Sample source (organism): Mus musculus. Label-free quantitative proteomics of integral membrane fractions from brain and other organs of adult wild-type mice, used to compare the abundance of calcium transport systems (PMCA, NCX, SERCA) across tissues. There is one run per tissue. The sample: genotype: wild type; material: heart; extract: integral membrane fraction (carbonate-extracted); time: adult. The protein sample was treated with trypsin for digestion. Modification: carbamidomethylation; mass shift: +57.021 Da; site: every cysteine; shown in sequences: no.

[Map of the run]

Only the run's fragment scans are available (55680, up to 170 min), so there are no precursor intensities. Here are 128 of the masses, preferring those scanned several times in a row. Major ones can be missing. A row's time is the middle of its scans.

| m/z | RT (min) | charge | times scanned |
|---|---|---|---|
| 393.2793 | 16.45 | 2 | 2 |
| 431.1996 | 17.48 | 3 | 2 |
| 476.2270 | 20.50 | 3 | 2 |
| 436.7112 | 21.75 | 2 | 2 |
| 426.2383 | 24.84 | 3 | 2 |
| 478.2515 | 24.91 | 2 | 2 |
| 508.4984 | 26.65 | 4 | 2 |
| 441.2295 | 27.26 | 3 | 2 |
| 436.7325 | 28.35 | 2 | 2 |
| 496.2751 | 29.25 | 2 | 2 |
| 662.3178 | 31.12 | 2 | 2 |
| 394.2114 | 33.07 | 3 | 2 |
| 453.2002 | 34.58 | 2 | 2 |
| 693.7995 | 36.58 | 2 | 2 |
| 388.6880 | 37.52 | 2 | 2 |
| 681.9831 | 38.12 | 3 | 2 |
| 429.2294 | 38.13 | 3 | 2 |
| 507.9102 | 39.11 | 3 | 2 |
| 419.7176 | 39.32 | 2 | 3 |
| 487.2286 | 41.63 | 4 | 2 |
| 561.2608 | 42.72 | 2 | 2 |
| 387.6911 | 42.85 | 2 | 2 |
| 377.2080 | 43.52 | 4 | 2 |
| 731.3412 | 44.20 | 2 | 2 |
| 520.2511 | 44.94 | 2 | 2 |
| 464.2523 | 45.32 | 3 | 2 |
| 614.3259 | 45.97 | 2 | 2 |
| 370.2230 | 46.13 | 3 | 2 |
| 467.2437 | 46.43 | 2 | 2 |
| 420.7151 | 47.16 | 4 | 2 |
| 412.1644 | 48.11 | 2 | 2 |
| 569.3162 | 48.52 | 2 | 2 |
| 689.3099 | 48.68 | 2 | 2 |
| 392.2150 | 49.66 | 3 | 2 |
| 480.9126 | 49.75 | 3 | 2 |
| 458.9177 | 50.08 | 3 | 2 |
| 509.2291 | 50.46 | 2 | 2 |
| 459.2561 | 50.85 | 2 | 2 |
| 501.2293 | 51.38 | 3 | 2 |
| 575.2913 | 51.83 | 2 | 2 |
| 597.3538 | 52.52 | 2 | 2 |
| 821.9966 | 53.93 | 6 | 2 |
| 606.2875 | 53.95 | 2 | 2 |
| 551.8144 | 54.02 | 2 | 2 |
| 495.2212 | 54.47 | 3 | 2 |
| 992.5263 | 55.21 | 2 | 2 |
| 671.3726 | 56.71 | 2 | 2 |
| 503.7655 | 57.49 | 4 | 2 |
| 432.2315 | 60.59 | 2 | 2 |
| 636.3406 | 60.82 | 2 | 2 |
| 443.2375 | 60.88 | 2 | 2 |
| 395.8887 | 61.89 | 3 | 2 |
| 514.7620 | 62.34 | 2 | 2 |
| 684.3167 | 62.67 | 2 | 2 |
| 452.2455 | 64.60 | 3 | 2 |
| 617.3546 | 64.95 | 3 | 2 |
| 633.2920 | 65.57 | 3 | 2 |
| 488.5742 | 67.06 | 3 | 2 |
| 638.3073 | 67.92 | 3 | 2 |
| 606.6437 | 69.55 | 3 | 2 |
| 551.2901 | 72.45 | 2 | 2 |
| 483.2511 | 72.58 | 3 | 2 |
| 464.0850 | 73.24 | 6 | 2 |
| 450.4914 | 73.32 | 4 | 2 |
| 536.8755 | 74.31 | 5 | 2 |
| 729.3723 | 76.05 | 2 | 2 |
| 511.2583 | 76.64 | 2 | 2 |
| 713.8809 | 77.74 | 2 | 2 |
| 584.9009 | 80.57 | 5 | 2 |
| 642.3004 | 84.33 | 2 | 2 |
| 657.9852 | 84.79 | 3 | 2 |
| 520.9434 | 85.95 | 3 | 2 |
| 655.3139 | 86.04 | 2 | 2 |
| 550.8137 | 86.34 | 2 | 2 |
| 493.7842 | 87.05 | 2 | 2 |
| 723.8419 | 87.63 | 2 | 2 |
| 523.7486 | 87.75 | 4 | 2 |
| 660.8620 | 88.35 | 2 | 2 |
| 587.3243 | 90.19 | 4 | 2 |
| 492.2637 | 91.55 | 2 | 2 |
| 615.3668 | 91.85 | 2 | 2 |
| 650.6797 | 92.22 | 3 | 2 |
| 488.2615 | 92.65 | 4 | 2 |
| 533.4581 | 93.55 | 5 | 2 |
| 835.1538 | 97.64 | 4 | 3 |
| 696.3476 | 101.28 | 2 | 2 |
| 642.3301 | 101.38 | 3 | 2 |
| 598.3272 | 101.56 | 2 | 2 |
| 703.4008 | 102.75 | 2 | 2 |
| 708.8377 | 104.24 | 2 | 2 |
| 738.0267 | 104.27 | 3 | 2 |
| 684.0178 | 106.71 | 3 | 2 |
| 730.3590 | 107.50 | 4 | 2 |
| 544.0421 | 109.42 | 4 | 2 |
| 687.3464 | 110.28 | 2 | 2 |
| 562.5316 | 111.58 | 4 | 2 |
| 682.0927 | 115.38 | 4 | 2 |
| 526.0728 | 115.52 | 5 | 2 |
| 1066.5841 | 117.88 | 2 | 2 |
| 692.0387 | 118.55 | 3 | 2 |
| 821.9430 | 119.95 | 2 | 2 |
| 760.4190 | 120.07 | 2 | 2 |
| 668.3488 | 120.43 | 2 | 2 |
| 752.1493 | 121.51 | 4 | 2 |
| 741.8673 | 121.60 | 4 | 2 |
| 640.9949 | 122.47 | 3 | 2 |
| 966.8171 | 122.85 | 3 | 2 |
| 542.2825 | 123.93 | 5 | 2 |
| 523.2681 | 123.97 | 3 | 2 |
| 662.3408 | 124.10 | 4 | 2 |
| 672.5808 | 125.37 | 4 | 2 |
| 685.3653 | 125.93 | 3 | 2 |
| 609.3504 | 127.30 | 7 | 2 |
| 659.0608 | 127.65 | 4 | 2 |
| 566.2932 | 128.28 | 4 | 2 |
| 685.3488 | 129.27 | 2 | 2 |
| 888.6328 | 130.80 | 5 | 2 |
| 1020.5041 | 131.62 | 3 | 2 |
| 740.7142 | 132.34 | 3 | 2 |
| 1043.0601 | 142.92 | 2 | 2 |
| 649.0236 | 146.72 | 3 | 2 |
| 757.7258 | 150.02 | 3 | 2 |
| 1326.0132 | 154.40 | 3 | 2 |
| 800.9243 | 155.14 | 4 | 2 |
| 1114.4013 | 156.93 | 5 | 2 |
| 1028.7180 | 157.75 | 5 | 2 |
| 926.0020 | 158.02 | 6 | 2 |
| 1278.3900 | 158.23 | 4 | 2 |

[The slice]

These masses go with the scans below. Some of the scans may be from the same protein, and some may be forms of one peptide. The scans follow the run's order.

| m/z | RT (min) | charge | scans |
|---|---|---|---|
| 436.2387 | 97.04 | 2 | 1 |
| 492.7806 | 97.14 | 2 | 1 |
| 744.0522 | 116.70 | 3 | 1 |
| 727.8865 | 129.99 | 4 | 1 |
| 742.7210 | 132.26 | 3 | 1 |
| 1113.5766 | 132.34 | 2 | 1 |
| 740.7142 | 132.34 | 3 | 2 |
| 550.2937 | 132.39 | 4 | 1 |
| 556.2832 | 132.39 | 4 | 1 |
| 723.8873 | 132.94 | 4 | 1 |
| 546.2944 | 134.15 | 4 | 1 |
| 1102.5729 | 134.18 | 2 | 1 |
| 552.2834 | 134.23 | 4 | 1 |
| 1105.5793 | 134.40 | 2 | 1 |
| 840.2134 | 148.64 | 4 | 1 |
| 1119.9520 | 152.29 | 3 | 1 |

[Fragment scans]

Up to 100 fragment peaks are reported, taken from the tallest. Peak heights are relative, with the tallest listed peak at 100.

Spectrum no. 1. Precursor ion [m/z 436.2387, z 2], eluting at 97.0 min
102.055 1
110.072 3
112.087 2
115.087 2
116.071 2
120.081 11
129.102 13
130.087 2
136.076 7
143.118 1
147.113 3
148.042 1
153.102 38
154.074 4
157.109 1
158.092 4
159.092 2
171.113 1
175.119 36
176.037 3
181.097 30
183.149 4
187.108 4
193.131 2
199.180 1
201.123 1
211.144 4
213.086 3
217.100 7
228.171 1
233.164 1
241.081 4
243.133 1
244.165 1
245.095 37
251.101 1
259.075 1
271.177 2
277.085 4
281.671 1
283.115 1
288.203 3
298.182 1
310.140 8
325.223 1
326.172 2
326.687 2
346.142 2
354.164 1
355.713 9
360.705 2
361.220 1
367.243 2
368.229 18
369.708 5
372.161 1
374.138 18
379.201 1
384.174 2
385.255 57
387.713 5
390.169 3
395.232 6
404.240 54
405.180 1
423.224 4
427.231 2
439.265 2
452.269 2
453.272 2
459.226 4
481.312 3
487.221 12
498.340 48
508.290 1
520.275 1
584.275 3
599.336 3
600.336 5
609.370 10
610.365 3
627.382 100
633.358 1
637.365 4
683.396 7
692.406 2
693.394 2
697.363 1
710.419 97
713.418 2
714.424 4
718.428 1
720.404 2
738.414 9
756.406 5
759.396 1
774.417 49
Leading candidate: PM[+15.9949]ELPIR (99%)
Peak assignments: 102.055 [Imm-E], 112.087 [Imm-R-NH3], 157.109 [y(1)-H2O], 158.092 [y(1)-NH3], 175.119 [y(1)], 181.097 [b(2)-CH4SO], 183.149 [int LP-CO], 211.144 [int LP], 217.100 [a(2)], 243.133 [int EL], 245.095 [b(2)], 259.075 [int M[+15.9949]E-H2O], 271.177 [y(2)-NH3], 277.085 [int M[+15.9949]E], 288.203 [y(2)], 310.140 [b(3)-CH4SO], 346.142 [a(3)], 355.713 [y(6)-CH4SO++], 367.243 [y(3)-H2O], 368.229 [y(3)-NH3], 372.161 [int M[+15.9949]EL-H2O], 374.138 [b(3)], 379.201 [y(6)-NH3++], 385.255 [y(3)], 387.713 [y(6)++], 390.169 [int M[+15.9949]EL], 404.240 [prec-CH4SO++], 423.224 [b(4)-CH4SO], 427.231 [prec-H2O++], 453.272 [int ELPI], 459.226 [a(4)], 481.312 [y(4)-NH3], 487.221 [b(4)], 498.340 [y(4)], 520.275 [b(5)-CH4SO], 584.275 [b(5)], 609.370 [y(5)-H2O], 627.382 [y(5)], 633.358 [b(6)-CH4SO], 697.363 [b(6)], 710.419 [y(6)-CH4SO], 756.406 [y(6)-H2O], 774.417 [y(6)]

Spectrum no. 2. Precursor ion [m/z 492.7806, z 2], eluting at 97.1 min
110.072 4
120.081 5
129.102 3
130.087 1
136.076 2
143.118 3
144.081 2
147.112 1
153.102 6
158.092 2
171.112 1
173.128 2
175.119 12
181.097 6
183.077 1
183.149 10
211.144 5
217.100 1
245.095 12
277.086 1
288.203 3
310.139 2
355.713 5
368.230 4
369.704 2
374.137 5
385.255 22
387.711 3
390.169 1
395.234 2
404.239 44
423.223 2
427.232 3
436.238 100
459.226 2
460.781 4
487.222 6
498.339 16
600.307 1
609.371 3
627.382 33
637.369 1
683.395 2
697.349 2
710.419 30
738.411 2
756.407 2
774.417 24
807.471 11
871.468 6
Relative to scan 1, the neutral mass is about 113.08 Da heavier. Recurring here: that scan's y(1), y(2), y(3), y(4), y(5), y(6) and y(6)++. Moved by the same mass: scan 1's b(3) to 487.222 (b(4) here), b(4) to 600.307 (b(5) here).
Leading candidate: LPM[+15.9949]ELPIR (99%)
Peak assignments: 158.092 [y(1)-NH3], 175.119 [y(1)], 183.149 [a(2)], 211.144 [b(2)], 217.100 [int PM[+15.9949]-CO], 245.095 [int PM[+15.9949]], 277.086 [int M[+15.9949]E], 288.203 [y(2)], 355.713 [y(6)-CH4SO++], 368.230 [y(3)-NH3], 374.137 [int PM[+15.9949]E], 385.255 [y(3)], 387.711 [y(6)++], 390.169 [int M[+15.9949]EL], 404.239 [y(7)-CH4SO++], 423.223 [b(4)-CH4SO], 427.232 [y(7)-H2O++], 436.238 [y(7)++], 459.226 [a(4)], 460.781 [prec-CH4SO++], 487.222 [b(4)], 498.339 [y(4)], 600.307 [b(5)], 609.371 [y(5)-H2O], 627.382 [y(5)], 710.419 [y(6)-CH4SO], 756.407 [y(6)-H2O], 774.417 [y(6)], 807.471 [y(7)-CH4SO], 871.468 [y(7)]

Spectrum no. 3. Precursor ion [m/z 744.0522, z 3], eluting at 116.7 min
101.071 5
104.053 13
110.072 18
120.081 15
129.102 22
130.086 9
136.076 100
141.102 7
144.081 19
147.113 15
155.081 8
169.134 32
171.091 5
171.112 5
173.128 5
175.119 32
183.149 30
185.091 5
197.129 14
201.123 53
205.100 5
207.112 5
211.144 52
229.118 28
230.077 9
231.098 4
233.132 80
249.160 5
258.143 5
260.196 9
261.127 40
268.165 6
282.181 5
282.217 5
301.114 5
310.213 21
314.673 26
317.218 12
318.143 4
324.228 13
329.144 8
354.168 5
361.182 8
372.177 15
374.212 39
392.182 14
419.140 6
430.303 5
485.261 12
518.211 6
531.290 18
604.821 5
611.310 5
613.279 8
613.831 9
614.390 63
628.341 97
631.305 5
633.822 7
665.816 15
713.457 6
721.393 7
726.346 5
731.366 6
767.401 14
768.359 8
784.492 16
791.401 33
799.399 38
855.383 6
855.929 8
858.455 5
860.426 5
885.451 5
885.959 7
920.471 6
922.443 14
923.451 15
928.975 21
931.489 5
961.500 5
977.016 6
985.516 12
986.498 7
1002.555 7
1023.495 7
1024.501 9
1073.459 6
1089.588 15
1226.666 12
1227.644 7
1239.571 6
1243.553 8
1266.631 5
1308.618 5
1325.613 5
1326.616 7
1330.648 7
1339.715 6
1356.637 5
Leading candidate: M[+15.9949]LISSEDVLHSW[+31.9898]AVPSLGLK (90%)
Peak assignments: 104.053 [Imm-M], 110.072 [Imm-H], 129.102 [y(1)-H2O], 130.086 [y(1)-NH3], 147.113 [y(1)], 197.129 [b(2)-CH4SO], 233.132 [a(2)], 258.143 [int SLG], 260.196 [y(2)], 261.127 [b(2)], 268.165 [int AVP], 310.213 [b(3)-CH4SO], 317.218 [y(3)], 374.212 [b(3)], 419.140 [int SSED], 430.303 [y(4)], 604.821 [y(11)-H2O++], 613.831 [y(11)++], 614.390 [y(6)], 713.457 [y(7)], 784.492 [y(8)], 885.451 [y(16)++], 885.959 [y(16)++ M+1], 920.471 [y(17)-NH3++], 928.975 [y(17)++], 985.516 [y(18)++], 986.498 [b(9)-H2O], 1002.555 [y(9)], 1089.588 [y(10)], 1226.666 [y(11)]

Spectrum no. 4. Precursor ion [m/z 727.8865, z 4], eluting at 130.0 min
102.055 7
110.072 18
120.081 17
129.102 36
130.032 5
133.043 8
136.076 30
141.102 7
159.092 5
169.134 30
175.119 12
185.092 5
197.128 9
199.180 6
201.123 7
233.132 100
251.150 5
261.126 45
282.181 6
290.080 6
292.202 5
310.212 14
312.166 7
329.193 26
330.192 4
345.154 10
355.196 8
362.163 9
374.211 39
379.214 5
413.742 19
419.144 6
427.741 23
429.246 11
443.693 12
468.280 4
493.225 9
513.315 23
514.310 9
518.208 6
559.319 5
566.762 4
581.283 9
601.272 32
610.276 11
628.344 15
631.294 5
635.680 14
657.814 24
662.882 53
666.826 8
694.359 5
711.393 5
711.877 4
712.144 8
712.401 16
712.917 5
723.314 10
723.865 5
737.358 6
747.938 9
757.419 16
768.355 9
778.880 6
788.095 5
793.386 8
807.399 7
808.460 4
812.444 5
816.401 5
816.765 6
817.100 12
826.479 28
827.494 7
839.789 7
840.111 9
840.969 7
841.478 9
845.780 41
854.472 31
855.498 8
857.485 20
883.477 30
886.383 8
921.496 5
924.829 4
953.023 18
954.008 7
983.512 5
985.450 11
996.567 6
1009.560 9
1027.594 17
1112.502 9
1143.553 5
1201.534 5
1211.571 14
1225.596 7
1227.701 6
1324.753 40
Against scan 3, this peptide measures about 678.38 Da heavier. Shared peaks include that scan's b(2) and b(3). Moved by the same mass, divided by the ion's charge: that scan's y(11)++ to 953.023 (y(18)++ here).
Leading candidate: M[+15.9949]LISSEDVLHSWAVPSLGLKTDAIPGR (99%)
Peak assignments: 102.055 [Imm-E], 110.072 [Imm-H], 159.092 [Imm-W], 175.119 [y(1)], 185.092 [int PS], 197.128 [b(2)-CH4SO], 201.123 [int IS], 233.132 [a(2)], 251.150 [int LH], 261.126 [b(2)], 282.181 [int AIP], 310.212 [b(3)-CH4SO], 312.166 [y(3)-NH3], 329.193 [y(3)], 345.154 [int SWA], 355.196 [int AVPS], 374.211 [b(3)], 419.144 [int SSED], 429.246 [y(8)++], 468.280 [int PSLGL], 513.315 [y(5)], 628.344 [y(6)], 635.680 [y(18)+++], 662.882 [y(13)++], 747.938 [y(15)++], 816.765 [y(23)+++], 817.100 [y(23)+++ M+1], 840.969 [y(16)++], 841.478 [y(16)++ M+1], 845.780 [y(24)+++], 857.485 [y(8)], 883.477 [y(25)+++], 953.023 [y(18)++], 1009.560 [y(19)++], 1027.594 [y(10)], 1227.701 [y(12)], 1324.753 [y(13)]

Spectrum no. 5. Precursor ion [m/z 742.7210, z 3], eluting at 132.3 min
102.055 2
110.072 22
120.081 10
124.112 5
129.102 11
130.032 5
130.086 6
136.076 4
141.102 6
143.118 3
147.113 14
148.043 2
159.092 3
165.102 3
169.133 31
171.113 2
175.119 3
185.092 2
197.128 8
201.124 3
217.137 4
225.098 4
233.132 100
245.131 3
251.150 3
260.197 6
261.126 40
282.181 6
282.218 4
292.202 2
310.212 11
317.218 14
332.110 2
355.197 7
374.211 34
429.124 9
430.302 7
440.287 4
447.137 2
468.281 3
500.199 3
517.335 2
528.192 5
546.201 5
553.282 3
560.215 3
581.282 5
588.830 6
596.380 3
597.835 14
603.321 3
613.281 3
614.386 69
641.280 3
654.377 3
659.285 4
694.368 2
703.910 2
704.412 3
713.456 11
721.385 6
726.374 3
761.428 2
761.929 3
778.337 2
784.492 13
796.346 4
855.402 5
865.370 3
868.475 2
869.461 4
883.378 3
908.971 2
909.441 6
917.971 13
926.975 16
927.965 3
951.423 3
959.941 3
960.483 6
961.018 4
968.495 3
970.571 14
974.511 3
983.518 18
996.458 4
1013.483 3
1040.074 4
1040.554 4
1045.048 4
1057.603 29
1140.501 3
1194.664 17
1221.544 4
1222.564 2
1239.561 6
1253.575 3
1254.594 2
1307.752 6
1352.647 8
Compared with scan 3, this peptide measures about 3.99 Da lighter. The peaks in common include that scan's b(3), y(1), y(2), y(3), y(4), y(6), y(7) and y(8). Shifted by that mass, divided by the ion's charge: that scan's y(17)++ to 926.975, y(18)++ to 983.518.
Leading candidate: M[+15.9949]LIS[+27.9949]SEDVLHSWAVPSLGLK (85%)
Peak assignments: 102.055 [Imm-E], 110.072 [Imm-H], 129.102 [y(1)-H2O], 130.086 [y(1)-NH3], 143.118 [int AV-CO], 147.113 [y(1)], 159.092 [Imm-W], 171.113 [int AV], 185.092 [int PS], 197.128 [b(2)-CH4SO], 201.124 [int SL], 225.098 [int HS], 233.132 [a(2)], 251.150 [int LH], 260.197 [y(2)], 261.126 [b(2)], 310.212 [b(3)-CH4SO], 317.218 [y(3)], 332.110 [int S[+27.9949]SE], 355.197 [int AVPS], 374.211 [b(3)], 430.302 [y(4)], 447.137 [int S[+27.9949]SED], 468.281 [int PSLGL], 517.335 [y(5)], 588.830 [y(11)-H2O++], 596.380 [y(6)-H2O], 597.835 [y(11)++], 614.386 [y(6)], 654.377 [y(12)++], 703.910 [y(13)++], 704.412 [y(13)++ M+1], 713.456 [y(7)], 721.385 [prec-CH4SO+++], 761.428 [y(14)++], 761.929 [y(14)++ M+1], 784.492 [y(8)], 869.461 [y(16)++], 917.971 [y(17)-H2O++], 926.975 [y(17)++], 968.495 [b(9)-CH4SO], 970.571 [y(9)], 974.511 [y(18)-H2O++], 983.518 [y(18)++], 1057.603 [y(10)], 1194.664 [y(11)], 1307.752 [y(12)]

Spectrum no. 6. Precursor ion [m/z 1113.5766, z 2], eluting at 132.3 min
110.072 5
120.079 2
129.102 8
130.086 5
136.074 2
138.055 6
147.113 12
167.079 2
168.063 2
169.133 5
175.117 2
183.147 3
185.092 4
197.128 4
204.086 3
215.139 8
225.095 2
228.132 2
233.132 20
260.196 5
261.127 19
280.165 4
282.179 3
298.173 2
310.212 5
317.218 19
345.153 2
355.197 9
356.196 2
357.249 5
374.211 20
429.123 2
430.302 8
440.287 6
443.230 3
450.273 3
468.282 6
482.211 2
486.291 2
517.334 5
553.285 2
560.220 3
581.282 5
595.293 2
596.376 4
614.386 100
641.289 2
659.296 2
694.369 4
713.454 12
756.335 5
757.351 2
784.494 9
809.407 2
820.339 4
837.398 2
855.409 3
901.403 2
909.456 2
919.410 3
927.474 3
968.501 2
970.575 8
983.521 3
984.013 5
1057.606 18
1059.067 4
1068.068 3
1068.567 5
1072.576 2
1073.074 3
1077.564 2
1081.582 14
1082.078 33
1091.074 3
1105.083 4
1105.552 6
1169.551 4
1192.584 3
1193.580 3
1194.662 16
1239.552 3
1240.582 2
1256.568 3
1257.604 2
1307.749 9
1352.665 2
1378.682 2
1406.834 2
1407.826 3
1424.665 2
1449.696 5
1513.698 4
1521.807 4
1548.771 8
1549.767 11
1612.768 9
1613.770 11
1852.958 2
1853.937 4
Same neutral mass as scan 5, at another charge and at about the same time. A modification may sit on another residue here, which would move the fragments between the two sites. Shared peaks include scan 5's y(6), y(7), y(8), y(9), y(10), y(11), y(12) and y(18)++.
Leading candidate: M[+15.9949]LISS[+27.9949]EDVLHSWAVPSLGLK (70%); alternatively M[+15.9949]LIS[+27.9949]SEDVLHSWAVPSLGLK (10%)
The fragments leave the site open.
Peak assignments under the best match: 110.072 [Imm-H], 129.102 [y(1)-H2O], 130.086 [y(1)-NH3], 147.113 [y(1)], 167.079 [int PS-H2O], 185.092 [int PS], 197.128 [b(2)-CH4SO], 233.132 [a(2)], 260.196 [y(2)], 261.127 [b(2)], 310.212 [b(3)-CH4SO], 317.218 [y(3)], 345.153 [int SWA], 355.197 [int AVPS], 374.211 [b(3)], 430.302 [y(4)], 443.230 [b(4)-H2O], 468.282 [int PSLGL], 482.211 [int HSWA], 517.334 [y(5)], 596.376 [y(6)-H2O], 614.386 [y(6)], 713.454 [y(7)], 756.335 [b(7)-CH4SO], 757.351 [b(13)++], 784.494 [y(8)], 820.339 [b(7)], 855.409 [b(15)++], 901.403 [b(8)-H2O], 919.410 [b(8)], 970.575 [y(9)], 983.521 [y(18)++], 1057.606 [y(10)], 1081.582 [prec-CH4SO++], 1082.078 [prec-CH4SO++ M+1], 1105.552 [b(10)-CH4SO], 1169.551 [b(10)], 1192.584 [b(11)-CH4SO], 1193.580 [b(11)-CH4SO M+1], 1194.662 [y(11)], 1307.749 [y(12)], 1449.696 [b(13)-CH4SO], 1513.698 [b(13)], 1548.771 [b(14)-CH4SO], 1549.767 [b(14)-CH4SO M+1], 1612.768 [b(14)], 1613.770 [b(14) M+1], 1852.958 [y(17)]

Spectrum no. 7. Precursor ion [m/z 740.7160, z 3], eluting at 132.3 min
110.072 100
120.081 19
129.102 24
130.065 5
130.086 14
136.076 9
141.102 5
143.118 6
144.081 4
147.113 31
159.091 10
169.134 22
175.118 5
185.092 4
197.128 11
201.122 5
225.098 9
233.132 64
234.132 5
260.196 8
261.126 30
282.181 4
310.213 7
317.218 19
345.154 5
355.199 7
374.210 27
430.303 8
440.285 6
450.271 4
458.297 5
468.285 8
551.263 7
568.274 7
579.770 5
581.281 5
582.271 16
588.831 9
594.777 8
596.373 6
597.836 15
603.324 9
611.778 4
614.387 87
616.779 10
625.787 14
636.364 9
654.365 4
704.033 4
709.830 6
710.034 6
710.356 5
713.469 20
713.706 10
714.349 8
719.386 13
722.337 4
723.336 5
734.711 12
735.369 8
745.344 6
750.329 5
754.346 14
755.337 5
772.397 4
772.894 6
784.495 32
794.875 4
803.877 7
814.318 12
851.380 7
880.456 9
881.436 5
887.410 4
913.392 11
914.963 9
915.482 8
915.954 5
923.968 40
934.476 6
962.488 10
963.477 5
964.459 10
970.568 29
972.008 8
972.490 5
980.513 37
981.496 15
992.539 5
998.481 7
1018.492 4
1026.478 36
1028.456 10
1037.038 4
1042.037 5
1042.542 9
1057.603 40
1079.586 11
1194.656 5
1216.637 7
Relative to scan 5, this peptide measures about 6.01 Da lighter. Recurring here: scan 5's y(3), y(4), y(6), y(8), y(9), y(10), y(11) and y(11)++. Moved by the same mass, divided by the ion's charge: scan 5's y(17)++ to 923.968, y(18)++ to 980.513.
Leading candidate: M[+15.9949]LISSEDVLHSWAVPSLGLK + a sodium ion in place of a proton (+21.982 Da) (site open) (90%)
Peak assignments: 110.072 [Imm-H], 129.102 [y(1)-H2O], 130.086 [y(1)-NH3], 147.113 [y(1)], 159.091 [Imm-W], 185.092 [int PS], 197.128 [b(2)-CH4SO], 201.122 [int IS], 225.098 [int HS], 233.132 [a(2)], 260.196 [y(2)], 261.126 [b(2)], 310.213 [b(3)-CH4SO], 317.218 [y(3)], 345.154 [int SWA], 355.199 [int AVPS], 374.210 [b(3)], 430.303 [y(4)], 582.271 [b(10)++], 588.831 [y(11)-H2O++], 596.373 [y(6)-H2O], 597.836 [y(11)++], 614.387 [y(6)], 616.779 [b(11)-H2O++], 625.787 [b(11)++], 709.830 [b(12)-H2O++], 719.386 [prec-CH4SO+++], 734.711 [prec-H2O+++], 745.344 [b(13)-H2O++], 750.329 [b(7)-CH4SO], 754.346 [b(13)++], 784.495 [y(8)], 794.875 [b(14)-H2O++], 803.877 [b(14)++], 814.318 [b(7)], 880.456 [y(16)++], 913.392 [b(8)], 914.963 [y(17)-H2O++], 923.968 [y(17)++], 970.568 [y(9)], 980.513 [y(18)++], 998.481 [a(9)], 1026.478 [b(9)], 1057.603 [y(10)], 1194.656 [y(11)]

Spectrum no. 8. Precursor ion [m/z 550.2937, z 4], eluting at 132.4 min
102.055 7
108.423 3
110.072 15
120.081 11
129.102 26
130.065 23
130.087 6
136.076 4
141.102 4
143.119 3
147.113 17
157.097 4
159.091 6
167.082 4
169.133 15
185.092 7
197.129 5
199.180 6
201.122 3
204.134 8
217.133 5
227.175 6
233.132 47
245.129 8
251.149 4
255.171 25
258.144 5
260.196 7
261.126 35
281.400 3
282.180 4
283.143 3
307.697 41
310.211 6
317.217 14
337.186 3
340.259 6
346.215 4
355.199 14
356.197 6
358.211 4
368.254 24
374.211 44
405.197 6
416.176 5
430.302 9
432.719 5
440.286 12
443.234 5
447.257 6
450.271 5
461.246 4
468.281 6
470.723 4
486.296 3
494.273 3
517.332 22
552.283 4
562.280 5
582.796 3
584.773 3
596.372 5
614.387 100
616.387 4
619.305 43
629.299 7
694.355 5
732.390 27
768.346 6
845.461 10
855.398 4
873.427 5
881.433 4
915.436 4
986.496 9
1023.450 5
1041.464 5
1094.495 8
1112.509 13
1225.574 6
Compared with scan 7, the neutral mass is about 21.98 Da lighter. The peaks in common include scan 7's b(2), b(3), y(1), y(2), y(3), y(4) and y(6).
Leading candidate: M[+15.9949]LISSEDVLHSWAVPSLGLK (90%)
Peak assignments: 102.055 [Imm-E], 110.072 [Imm-H], 129.102 [y(1)-H2O], 130.087 [y(1)-NH3], 147.113 [y(1)], 157.097 [int PS-CO], 159.091 [Imm-W], 167.082 [int PS-H2O], 185.092 [int PS], 197.129 [b(2)-CH4SO], 199.180 [int LI-CO], 201.122 [int IS], 227.175 [int LI], 233.132 [a(2)], 251.149 [int LH], 258.144 [int SLG], 260.196 [y(2)], 261.126 [b(2)], 307.697 [y(6)++], 310.211 [b(3)-CH4SO], 317.217 [y(3)], 346.215 [a(3)], 355.199 [int AVPS], 356.197 [b(3)-H2O], 374.211 [b(3)], 430.302 [y(4)], 443.234 [b(4)-H2O], 461.246 [b(4)], 468.281 [int PSLGL], 517.332 [y(5)], 562.280 [b(10)-H2O++], 596.372 [y(6)-H2O], 614.387 [y(6)]

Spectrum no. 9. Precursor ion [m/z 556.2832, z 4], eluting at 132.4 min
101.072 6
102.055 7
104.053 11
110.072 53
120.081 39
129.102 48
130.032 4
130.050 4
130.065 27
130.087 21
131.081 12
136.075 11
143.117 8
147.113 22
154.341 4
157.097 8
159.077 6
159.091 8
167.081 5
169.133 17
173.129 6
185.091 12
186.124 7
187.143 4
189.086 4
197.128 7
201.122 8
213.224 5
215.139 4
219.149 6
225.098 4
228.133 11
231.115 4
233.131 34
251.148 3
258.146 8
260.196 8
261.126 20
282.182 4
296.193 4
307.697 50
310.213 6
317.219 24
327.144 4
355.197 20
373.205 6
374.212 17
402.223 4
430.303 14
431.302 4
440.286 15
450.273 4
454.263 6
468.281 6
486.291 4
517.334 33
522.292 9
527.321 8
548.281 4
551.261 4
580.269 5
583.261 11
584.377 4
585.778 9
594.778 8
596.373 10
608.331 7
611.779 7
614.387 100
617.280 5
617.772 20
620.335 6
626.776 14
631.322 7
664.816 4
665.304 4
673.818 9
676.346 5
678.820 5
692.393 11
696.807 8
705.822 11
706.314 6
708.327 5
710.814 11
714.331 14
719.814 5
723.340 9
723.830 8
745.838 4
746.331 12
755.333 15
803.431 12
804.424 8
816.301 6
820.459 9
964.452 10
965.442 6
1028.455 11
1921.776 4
Compared with scan 8, this peptide measures about 23.96 Da heavier. The peaks in common include that scan's b(3), y(1), y(2), y(3), y(4), y(5), y(6) and y(6)++.
Leading candidate: M[+15.9949]LISSEDVLHSWAVPSLGLK, carrying an aluminium ion in place of three protons (+23.958 Da) at an undetermined site (90%)
Peak assignments: 104.053 [Imm-M], 110.072 [Imm-H], 129.102 [y(1)-H2O], 130.087 [y(1)-NH3], 147.113 [y(1)], 157.097 [int PS-CO], 159.091 [Imm-W], 167.081 [int PS-H2O], 173.129 [int IS-CO], 185.091 [int PS], 197.128 [b(2)-CH4SO], 201.122 [int IS], 225.098 [int HS], 233.131 [a(2)], 251.148 [int LH], 258.146 [int SLG], 260.196 [y(2)], 261.126 [b(2)], 307.697 [y(6)++], 310.213 [b(3)-CH4SO], 317.219 [y(3)], 355.197 [int AVPS], 374.212 [b(3)], 430.303 [y(4)], 468.281 [int PSLGL], 517.334 [y(5)], 583.261 [b(10)++], 596.373 [y(6)-H2O], 614.387 [y(6)], 617.772 [b(11)-H2O++], 626.776 [b(11)++], 710.814 [b(12)-H2O++], 719.814 [b(12)++], 746.331 [b(13)-H2O++], 755.333 [b(13)++], 816.301 [b(7)], 964.452 [b(9)-CH4SO], 1028.455 [b(9)]

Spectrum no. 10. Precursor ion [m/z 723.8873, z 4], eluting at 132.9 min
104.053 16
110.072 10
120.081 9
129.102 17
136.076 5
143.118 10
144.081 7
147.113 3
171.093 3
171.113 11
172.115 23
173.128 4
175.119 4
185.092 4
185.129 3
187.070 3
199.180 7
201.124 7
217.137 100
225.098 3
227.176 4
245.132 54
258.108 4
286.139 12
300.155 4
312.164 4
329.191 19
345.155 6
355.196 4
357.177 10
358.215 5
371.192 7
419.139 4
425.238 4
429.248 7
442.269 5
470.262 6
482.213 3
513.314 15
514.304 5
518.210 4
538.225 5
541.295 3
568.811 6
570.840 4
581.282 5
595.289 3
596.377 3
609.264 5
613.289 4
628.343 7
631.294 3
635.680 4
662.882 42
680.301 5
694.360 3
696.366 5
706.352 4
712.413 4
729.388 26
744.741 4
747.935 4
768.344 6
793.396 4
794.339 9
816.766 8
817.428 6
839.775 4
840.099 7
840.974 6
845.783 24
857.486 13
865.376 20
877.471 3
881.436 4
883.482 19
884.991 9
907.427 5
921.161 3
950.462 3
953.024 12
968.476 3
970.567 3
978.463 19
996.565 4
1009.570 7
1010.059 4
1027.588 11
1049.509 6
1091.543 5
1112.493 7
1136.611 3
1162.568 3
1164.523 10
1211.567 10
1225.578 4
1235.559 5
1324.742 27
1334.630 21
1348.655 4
Relative to scan 4, this peptide measures about 16.00 Da lighter. Recurring here: that scan's y(15)++, y(16)++, y(18)++, y(18)+++, y(19)++, y(23)+++, y(24)+++ and y(25)+++. Shifted by that mass: scan 4's b(2) to 245.132, b(3) to 358.215.
Leading candidate: MLISSEDVLHSWAVPSLGLKTDAIPGR (99%)
Peak assignments: 104.053 [Imm-M], 110.072 [Imm-H], 143.118 [int AV-CO], 171.113 [int AV], 173.128 [int IS-CO], 175.119 [y(1)], 185.092 [int PS], 185.129 [int AI], 187.070 [int DA], 199.180 [int LI-CO], 201.124 [int IS], 217.137 [a(2)], 225.098 [int HS], 227.176 [int LI], 245.132 [b(2)], 300.155 [int DAI], 312.164 [y(3)-NH3], 329.191 [y(3)], 345.155 [int SWA], 355.196 [int AVPS], 358.215 [b(3)], 419.139 [int SSED], 429.248 [y(8)++], 442.269 [y(4)], 482.213 [int HSWA], 513.314 [y(5)], 514.304 [y(10)++], 570.840 [y(11)++], 596.377 [int PSLGLK], 628.343 [y(6)], 635.680 [y(18)+++], 662.882 [y(13)++], 712.413 [y(14)++], 729.388 [y(7)], 744.741 [y(21)+++], 747.935 [y(15)++], 816.766 [y(23)+++], 840.974 [y(16)++], 845.783 [y(24)+++], 857.486 [y(8)], 883.482 [y(25)+++], 921.161 [y(26)+++], 953.024 [y(18)++], 970.567 [y(9)], 1009.570 [y(19)++], 1027.588 [y(10)], 1324.742 [y(13)]

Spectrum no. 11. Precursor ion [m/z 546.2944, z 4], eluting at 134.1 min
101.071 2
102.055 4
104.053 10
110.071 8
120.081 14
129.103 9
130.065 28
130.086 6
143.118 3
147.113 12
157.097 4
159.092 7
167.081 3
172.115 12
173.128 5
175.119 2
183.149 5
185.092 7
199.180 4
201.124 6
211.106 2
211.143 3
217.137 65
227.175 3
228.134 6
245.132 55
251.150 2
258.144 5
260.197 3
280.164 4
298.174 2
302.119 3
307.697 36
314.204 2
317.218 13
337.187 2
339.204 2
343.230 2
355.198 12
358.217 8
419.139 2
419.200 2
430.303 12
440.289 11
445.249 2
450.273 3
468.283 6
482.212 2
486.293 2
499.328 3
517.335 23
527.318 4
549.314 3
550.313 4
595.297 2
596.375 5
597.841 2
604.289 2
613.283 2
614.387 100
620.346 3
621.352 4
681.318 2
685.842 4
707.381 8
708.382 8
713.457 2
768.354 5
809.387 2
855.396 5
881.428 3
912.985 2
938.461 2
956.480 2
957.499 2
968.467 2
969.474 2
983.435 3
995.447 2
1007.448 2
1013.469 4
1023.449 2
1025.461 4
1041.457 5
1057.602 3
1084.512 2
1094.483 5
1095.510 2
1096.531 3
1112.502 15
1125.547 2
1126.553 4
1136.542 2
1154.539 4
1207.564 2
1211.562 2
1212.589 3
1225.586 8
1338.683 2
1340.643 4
Compared with scan 8, this peptide measures about 16.00 Da lighter. The peaks in common include scan 8's y(1), y(2), y(3), y(4), y(5), y(6) and y(6)++. Shifted by that mass: that scan's b(2) to 245.132, b(3) to 358.217, b(4) to 445.249.
Leading candidate: MLISSEDVLHSWAVPSLGLK (99%)
Peak assignments: 102.055 [Imm-E], 104.053 [Imm-M], 110.071 [Imm-H], 129.103 [y(1)-H2O], 130.086 [y(1)-NH3], 147.113 [y(1)], 157.097 [int PS-CO], 159.092 [Imm-W], 167.081 [int PS-H2O], 173.128 [int IS-CO], 185.092 [int PS], 199.180 [int LI-CO], 201.124 [int IS], 217.137 [a(2)], 227.175 [int LI], 245.132 [b(2)], 251.150 [int LH], 258.144 [int SLG], 260.197 [y(2)], 280.164 [int PSL-H2O], 298.174 [int PSL], 307.697 [y(6)++], 317.218 [y(3)], 355.198 [int AVPS], 358.217 [b(3)], 419.139 [int SSED], 430.303 [y(4)], 445.249 [b(4)], 468.283 [int PSLGL], 482.212 [int HSWA], 499.328 [y(5)-H2O], 517.335 [y(5)], 596.375 [y(6)-H2O], 597.841 [y(11)++], 614.387 [y(6)], 713.457 [y(7)], 912.985 [y(17)++], 1057.602 [y(10)], 1212.589 [b(11)]

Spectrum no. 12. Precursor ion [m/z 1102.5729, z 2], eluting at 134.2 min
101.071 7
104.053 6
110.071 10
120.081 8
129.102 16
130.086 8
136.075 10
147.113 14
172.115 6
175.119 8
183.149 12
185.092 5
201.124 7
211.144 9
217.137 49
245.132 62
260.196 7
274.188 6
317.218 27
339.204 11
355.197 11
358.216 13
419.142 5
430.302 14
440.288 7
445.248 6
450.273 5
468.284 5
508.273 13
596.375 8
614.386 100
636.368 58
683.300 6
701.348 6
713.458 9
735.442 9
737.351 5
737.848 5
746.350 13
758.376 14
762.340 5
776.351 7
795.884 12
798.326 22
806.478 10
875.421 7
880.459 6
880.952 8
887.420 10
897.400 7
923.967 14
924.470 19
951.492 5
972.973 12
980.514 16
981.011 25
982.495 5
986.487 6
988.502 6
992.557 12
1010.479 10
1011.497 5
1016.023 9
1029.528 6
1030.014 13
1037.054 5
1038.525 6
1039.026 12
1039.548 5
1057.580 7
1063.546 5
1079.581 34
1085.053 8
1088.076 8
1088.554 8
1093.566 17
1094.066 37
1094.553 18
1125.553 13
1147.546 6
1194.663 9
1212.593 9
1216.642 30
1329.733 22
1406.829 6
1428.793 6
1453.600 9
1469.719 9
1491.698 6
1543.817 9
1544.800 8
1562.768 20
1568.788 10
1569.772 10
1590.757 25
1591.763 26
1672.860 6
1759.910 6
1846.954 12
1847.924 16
Leading candidate: no confident match

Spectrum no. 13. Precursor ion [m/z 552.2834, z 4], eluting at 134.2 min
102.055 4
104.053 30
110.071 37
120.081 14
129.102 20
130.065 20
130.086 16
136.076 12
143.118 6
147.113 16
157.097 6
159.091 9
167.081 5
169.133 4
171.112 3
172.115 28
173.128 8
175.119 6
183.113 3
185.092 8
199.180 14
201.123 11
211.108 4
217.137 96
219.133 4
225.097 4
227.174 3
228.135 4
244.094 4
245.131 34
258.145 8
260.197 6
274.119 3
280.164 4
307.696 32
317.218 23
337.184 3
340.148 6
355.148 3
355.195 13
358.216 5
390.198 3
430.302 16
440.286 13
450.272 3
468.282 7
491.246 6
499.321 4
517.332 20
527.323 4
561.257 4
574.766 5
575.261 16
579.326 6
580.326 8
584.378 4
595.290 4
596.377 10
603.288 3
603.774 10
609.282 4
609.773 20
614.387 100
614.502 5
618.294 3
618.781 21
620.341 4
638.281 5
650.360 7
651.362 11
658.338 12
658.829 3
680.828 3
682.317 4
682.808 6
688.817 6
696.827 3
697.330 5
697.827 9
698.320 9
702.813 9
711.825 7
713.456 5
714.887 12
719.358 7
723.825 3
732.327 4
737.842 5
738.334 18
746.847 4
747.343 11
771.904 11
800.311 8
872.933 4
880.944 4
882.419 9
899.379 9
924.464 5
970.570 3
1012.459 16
Compared with scan 9, the neutral mass is about 16.00 Da lighter. Shared peaks include scan 9's y(1), y(2), y(3), y(4), y(5), y(6) and y(6)++. Moved by the same mass, divided by the ion's charge: scan 9's b(2) to 245.131, b(3) to 358.216, b(7) to 800.311, b(9) to 1012.459, b(10)++ to 575.261.
Leading candidate: MLISSEDVLHSWAVPSLGLK, carrying an aluminium ion in place of three protons (+23.958 Da) at an undetermined site (90%)
Peak assignments: 104.053 [Imm-M], 110.071 [Imm-H], 129.102 [y(1)-H2O], 130.086 [y(1)-NH3], 143.118 [int AV-CO], 147.113 [y(1)], 157.097 [int PS-CO], 159.091 [Imm-W], 167.081 [int PS-H2O], 171.112 [int AV], 173.128 [int IS-CO], 183.113 [int IS-H2O], 185.092 [int PS], 199.180 [int LI-CO], 201.123 [int IS], 217.137 [a(2)], 225.097 [int HS], 227.174 [int LI], 245.131 [b(2)], 258.145 [int SLG], 260.197 [y(2)], 274.119 [int SW], 307.696 [y(6)++], 317.218 [y(3)], 355.195 [int AVPS], 358.216 [b(3)], 430.302 [y(4)], 468.282 [int PSLGL], 499.321 [y(5)-H2O], 517.332 [y(5)], 575.261 [b(10)++], 596.377 [y(6)-H2O], 609.773 [b(11)-H2O++], 614.387 [y(6)], 618.781 [b(11)++], 702.813 [b(12)-H2O++], 711.825 [b(12)++], 713.456 [y(7)], 738.334 [b(13)-H2O++], 747.343 [b(13)++], 800.311 [b(7)], 872.933 [y(16)-NH3++], 899.379 [b(8)], 970.570 [y(9)], 1012.459 [b(9)]

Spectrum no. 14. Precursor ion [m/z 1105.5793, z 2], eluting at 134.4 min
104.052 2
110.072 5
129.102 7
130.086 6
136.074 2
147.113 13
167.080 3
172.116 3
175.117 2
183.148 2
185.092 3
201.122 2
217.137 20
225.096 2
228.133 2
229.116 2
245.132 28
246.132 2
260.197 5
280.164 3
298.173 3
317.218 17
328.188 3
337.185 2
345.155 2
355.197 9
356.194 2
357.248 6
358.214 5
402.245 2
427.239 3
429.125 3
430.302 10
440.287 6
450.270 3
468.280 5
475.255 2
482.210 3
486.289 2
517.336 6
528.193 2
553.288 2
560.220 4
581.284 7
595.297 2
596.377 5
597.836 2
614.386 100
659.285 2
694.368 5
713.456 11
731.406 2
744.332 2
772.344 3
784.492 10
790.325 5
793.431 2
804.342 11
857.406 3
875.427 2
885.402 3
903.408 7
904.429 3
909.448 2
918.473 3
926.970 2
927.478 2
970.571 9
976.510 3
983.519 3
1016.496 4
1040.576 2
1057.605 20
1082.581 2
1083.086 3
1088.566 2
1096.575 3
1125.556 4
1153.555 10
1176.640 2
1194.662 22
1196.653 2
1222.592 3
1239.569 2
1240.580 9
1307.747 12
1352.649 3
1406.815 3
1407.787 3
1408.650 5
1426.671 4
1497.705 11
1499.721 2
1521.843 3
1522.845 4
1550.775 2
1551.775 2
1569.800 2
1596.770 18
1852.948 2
Relative to scan 5, this peptide measures about 16.00 Da lighter. Shared peaks include that scan's y(8), y(9), y(10), y(11), y(11)++, y(12), y(17)++ and y(18)++. Shifted by that mass: that scan's b(2) to 245.132, b(3) to 358.214.
Leading candidate: MLISS[+27.9949]EDVLHSWAVPSLGLK (80%); alternatively MLIS[+27.9949]SEDVLHSWAVPSLGLK (10%)
The fragments leave the site open.
Peak assignments under the best match: 104.052 [Imm-M], 110.072 [Imm-H], 129.102 [y(1)-H2O], 130.086 [y(1)-NH3], 147.113 [y(1)], 167.080 [int PS-H2O], 185.092 [int PS], 201.122 [int IS], 217.137 [a(2)], 225.096 [int HS], 245.132 [b(2)], 260.197 [y(2)], 280.164 [int PSL-H2O], 298.173 [int PSL], 317.218 [y(3)], 328.188 [int DVL], 345.155 [int SWA], 355.197 [int AVPS], 358.214 [b(3)], 427.239 [b(4)-H2O], 430.302 [y(4)], 468.280 [int PSLGL], 517.336 [y(5)], 596.377 [y(6)-H2O], 597.836 [y(11)++], 614.386 [y(6)], 713.456 [y(7)], 784.492 [y(8)], 804.342 [b(7)], 885.402 [b(8)-H2O], 903.408 [b(8)], 926.970 [y(17)++], 927.478 [y(17)++ M+1], 970.571 [y(9)], 983.519 [y(18)++], 1016.496 [b(9)], 1040.576 [y(10)-NH3], 1057.605 [y(10)], 1096.575 [prec-H2O++], 1125.556 [a(10)], 1153.555 [b(10)], 1194.662 [y(11)], 1240.580 [b(11)], 1307.747 [y(12)], 1406.815 [y(13)], 1408.650 [b(12)-H2O], 1426.671 [b(12)], 1497.705 [b(13)], 1521.843 [y(14)], 1522.845 [y(14) M+1], 1596.770 [b(14)], 1852.948 [y(17)]

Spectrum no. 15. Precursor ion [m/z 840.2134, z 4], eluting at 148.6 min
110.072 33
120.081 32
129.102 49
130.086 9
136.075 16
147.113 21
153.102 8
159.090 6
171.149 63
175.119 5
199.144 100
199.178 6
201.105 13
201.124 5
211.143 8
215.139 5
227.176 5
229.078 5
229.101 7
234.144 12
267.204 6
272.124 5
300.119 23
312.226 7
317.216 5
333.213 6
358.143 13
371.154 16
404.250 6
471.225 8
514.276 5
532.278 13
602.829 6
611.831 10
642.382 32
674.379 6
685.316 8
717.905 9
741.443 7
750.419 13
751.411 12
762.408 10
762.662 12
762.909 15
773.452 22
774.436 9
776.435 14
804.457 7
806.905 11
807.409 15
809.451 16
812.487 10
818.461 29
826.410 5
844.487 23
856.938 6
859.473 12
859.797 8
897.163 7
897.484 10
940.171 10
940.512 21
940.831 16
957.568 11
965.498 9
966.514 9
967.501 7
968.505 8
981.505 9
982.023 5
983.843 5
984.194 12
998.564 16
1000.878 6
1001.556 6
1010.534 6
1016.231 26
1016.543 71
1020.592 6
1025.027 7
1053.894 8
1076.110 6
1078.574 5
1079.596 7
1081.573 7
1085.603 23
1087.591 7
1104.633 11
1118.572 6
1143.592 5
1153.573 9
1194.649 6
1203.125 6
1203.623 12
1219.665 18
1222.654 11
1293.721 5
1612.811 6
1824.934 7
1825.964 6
Leading candidate: VVLPMELPIRMLISSEDVLHSWAVPS[+27.9949]LGLK (85%)
Peak assignments: 110.072 [Imm-H], 129.102 [y(1)-H2O], 130.086 [y(1)-NH3], 147.113 [y(1)], 159.090 [Imm-W], 171.149 [a(2)], 199.144 [b(2)], 312.226 [b(3)], 317.216 [y(3)], 358.143 [int PME], 471.225 [int LPME], 602.829 [y(11)-H2O++], 611.831 [y(11)++], 642.382 [y(6)], 717.905 [y(13)++], 741.443 [y(7)], 762.408 [y(27)++++], 762.662 [y(27)++++ M+1], 762.909 [y(27)++++ M+2], 812.487 [y(8)], 859.473 [y(23)+++], 897.163 [y(24)+++], 940.171 [y(25)+++], 940.512 [y(25)+++ M+1], 983.843 [y(26)+++], 998.564 [y(9)], 1053.894 [y(28)+++], 1085.603 [y(10)], 1222.654 [y(11)]

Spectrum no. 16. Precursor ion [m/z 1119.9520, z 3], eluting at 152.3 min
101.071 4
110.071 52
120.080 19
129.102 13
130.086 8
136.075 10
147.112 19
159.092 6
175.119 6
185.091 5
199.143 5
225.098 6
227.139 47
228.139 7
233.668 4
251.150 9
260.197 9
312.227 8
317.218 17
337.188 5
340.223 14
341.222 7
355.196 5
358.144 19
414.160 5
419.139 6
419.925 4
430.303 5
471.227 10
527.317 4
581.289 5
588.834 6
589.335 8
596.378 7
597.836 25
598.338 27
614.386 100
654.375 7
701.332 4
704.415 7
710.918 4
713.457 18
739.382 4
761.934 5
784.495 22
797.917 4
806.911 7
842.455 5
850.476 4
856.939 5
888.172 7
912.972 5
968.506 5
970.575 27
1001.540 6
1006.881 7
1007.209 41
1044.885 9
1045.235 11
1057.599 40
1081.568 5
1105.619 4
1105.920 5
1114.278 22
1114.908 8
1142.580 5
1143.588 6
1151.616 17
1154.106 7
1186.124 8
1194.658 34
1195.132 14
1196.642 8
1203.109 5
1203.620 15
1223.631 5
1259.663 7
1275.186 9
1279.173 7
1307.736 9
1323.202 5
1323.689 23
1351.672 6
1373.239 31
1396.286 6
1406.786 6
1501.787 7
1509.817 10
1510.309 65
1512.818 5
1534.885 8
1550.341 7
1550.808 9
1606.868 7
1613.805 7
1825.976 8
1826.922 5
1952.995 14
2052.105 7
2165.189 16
Against scan 5, the neutral mass is about 1131.69 Da heavier. The peaks in common include scan 5's y(4), y(6), y(7), y(8), y(9), y(10), y(11) and y(11)++.
Leading candidate: [+27.9949]-VVLPMELPIRMLISSEDVLHSWAVPSLGLK (85%)
Peak assignments: 110.071 [Imm-H], 129.102 [y(1)-H2O], 130.086 [y(1)-NH3], 147.112 [y(1)], 159.092 [Imm-W], 185.091 [int PS], 199.143 [a(2)], 225.098 [int HS], 227.139 [b(2)], 251.150 [int LH], 260.197 [y(2)], 312.227 [a(3)], 317.218 [y(3)], 340.223 [b(3)], 355.196 [int AVPS], 358.144 [int PME], 419.139 [int SSED], 430.303 [y(4)], 471.227 [int LPME], 588.834 [b(10)++], 596.378 [y(6)-H2O], 597.836 [y(11)++], 598.338 [y(11)++ M+1], 614.386 [y(6)], 654.375 [b(11)++], 710.918 [b(12)++], 713.457 [y(7)], 784.495 [y(8)], 912.972 [y(17)++], 970.575 [y(9)], 1006.881 [y(27)+++], 1057.599 [y(10)], 1114.278 [prec-NH3+++], 1186.124 [b(21)-NH3++], 1194.658 [y(11)], 1279.173 [b(22)-NH3++], 1307.736 [b(11)], 1323.202 [b(23)++], 1509.817 [y(27)++], 1512.818 [b(27)-NH3++], 1606.868 [y(29)-H2O++]

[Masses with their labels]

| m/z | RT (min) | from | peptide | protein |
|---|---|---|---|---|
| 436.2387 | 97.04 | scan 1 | PM[+15.9949]ELPIR | Mtco2 |
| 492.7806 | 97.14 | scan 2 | LPM[+15.9949]ELPIR | Mtco2 |
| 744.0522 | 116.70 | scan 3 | M[+15.9949]LISSEDVLHSW[+31.9898]AVPSLGLK | Mtco2 |
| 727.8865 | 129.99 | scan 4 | M[+15.9949]LISSEDVLHSWAVPSLGLKTDAIPGR | Mtco2 |
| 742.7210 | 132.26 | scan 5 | M[+15.9949]LIS[+27.9949]SEDVLHSWAVPSLGLK | Mtco2 |
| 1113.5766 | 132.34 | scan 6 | M[+15.9949]LISS[+27.9949]EDVLHSWAVPSLGLK (site uncertain) | Mtco2 |
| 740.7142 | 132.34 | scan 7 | M[+15.9949]LISSEDVLHSWAVPSLGLK + a sodium ion in place of a proton (+21.982 Da) (site open) | Mtco2 |
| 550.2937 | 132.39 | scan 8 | M[+15.9949]LISSEDVLHSWAVPSLGLK | Mtco2 |
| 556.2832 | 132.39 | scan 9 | M[+15.9949]LISSEDVLHSWAVPSLGLK with an aluminium ion in place of three protons (+23.958 Da); the site is not settled | Mtco2 |
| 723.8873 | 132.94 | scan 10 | MLISSEDVLHSWAVPSLGLKTDAIPGR | Mtco2 |
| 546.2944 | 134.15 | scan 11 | MLISSEDVLHSWAVPSLGLK | Mtco2 |
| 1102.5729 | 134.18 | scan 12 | unknown | - |
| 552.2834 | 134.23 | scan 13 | MLISSEDVLHSWAVPSLGLK plus an aluminium ion in place of three protons (+23.958 Da), site not determined | Mtco2 |
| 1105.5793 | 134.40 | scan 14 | MLISS[+27.9949]EDVLHSWAVPSLGLK (site uncertain) | Mtco2 |
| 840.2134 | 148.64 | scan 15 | VVLPMELPIRMLISSEDVLHSWAVPS[+27.9949]LGLK | Mtco2 |
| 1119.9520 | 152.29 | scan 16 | [+27.9949]-VVLPMELPIRMLISSEDVLHSWAVPSLGLK | Mtco2 |

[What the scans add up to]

- Scans 1, 2, 3, 4, 5, 6, 7, 8, 9, 10, 11, 13, 14, 15 and 16: 5 peptides of Cytochrome c oxidase subunit 2 (Mtco2, P00405). These scans cover residues 142-178 of its 227 residues.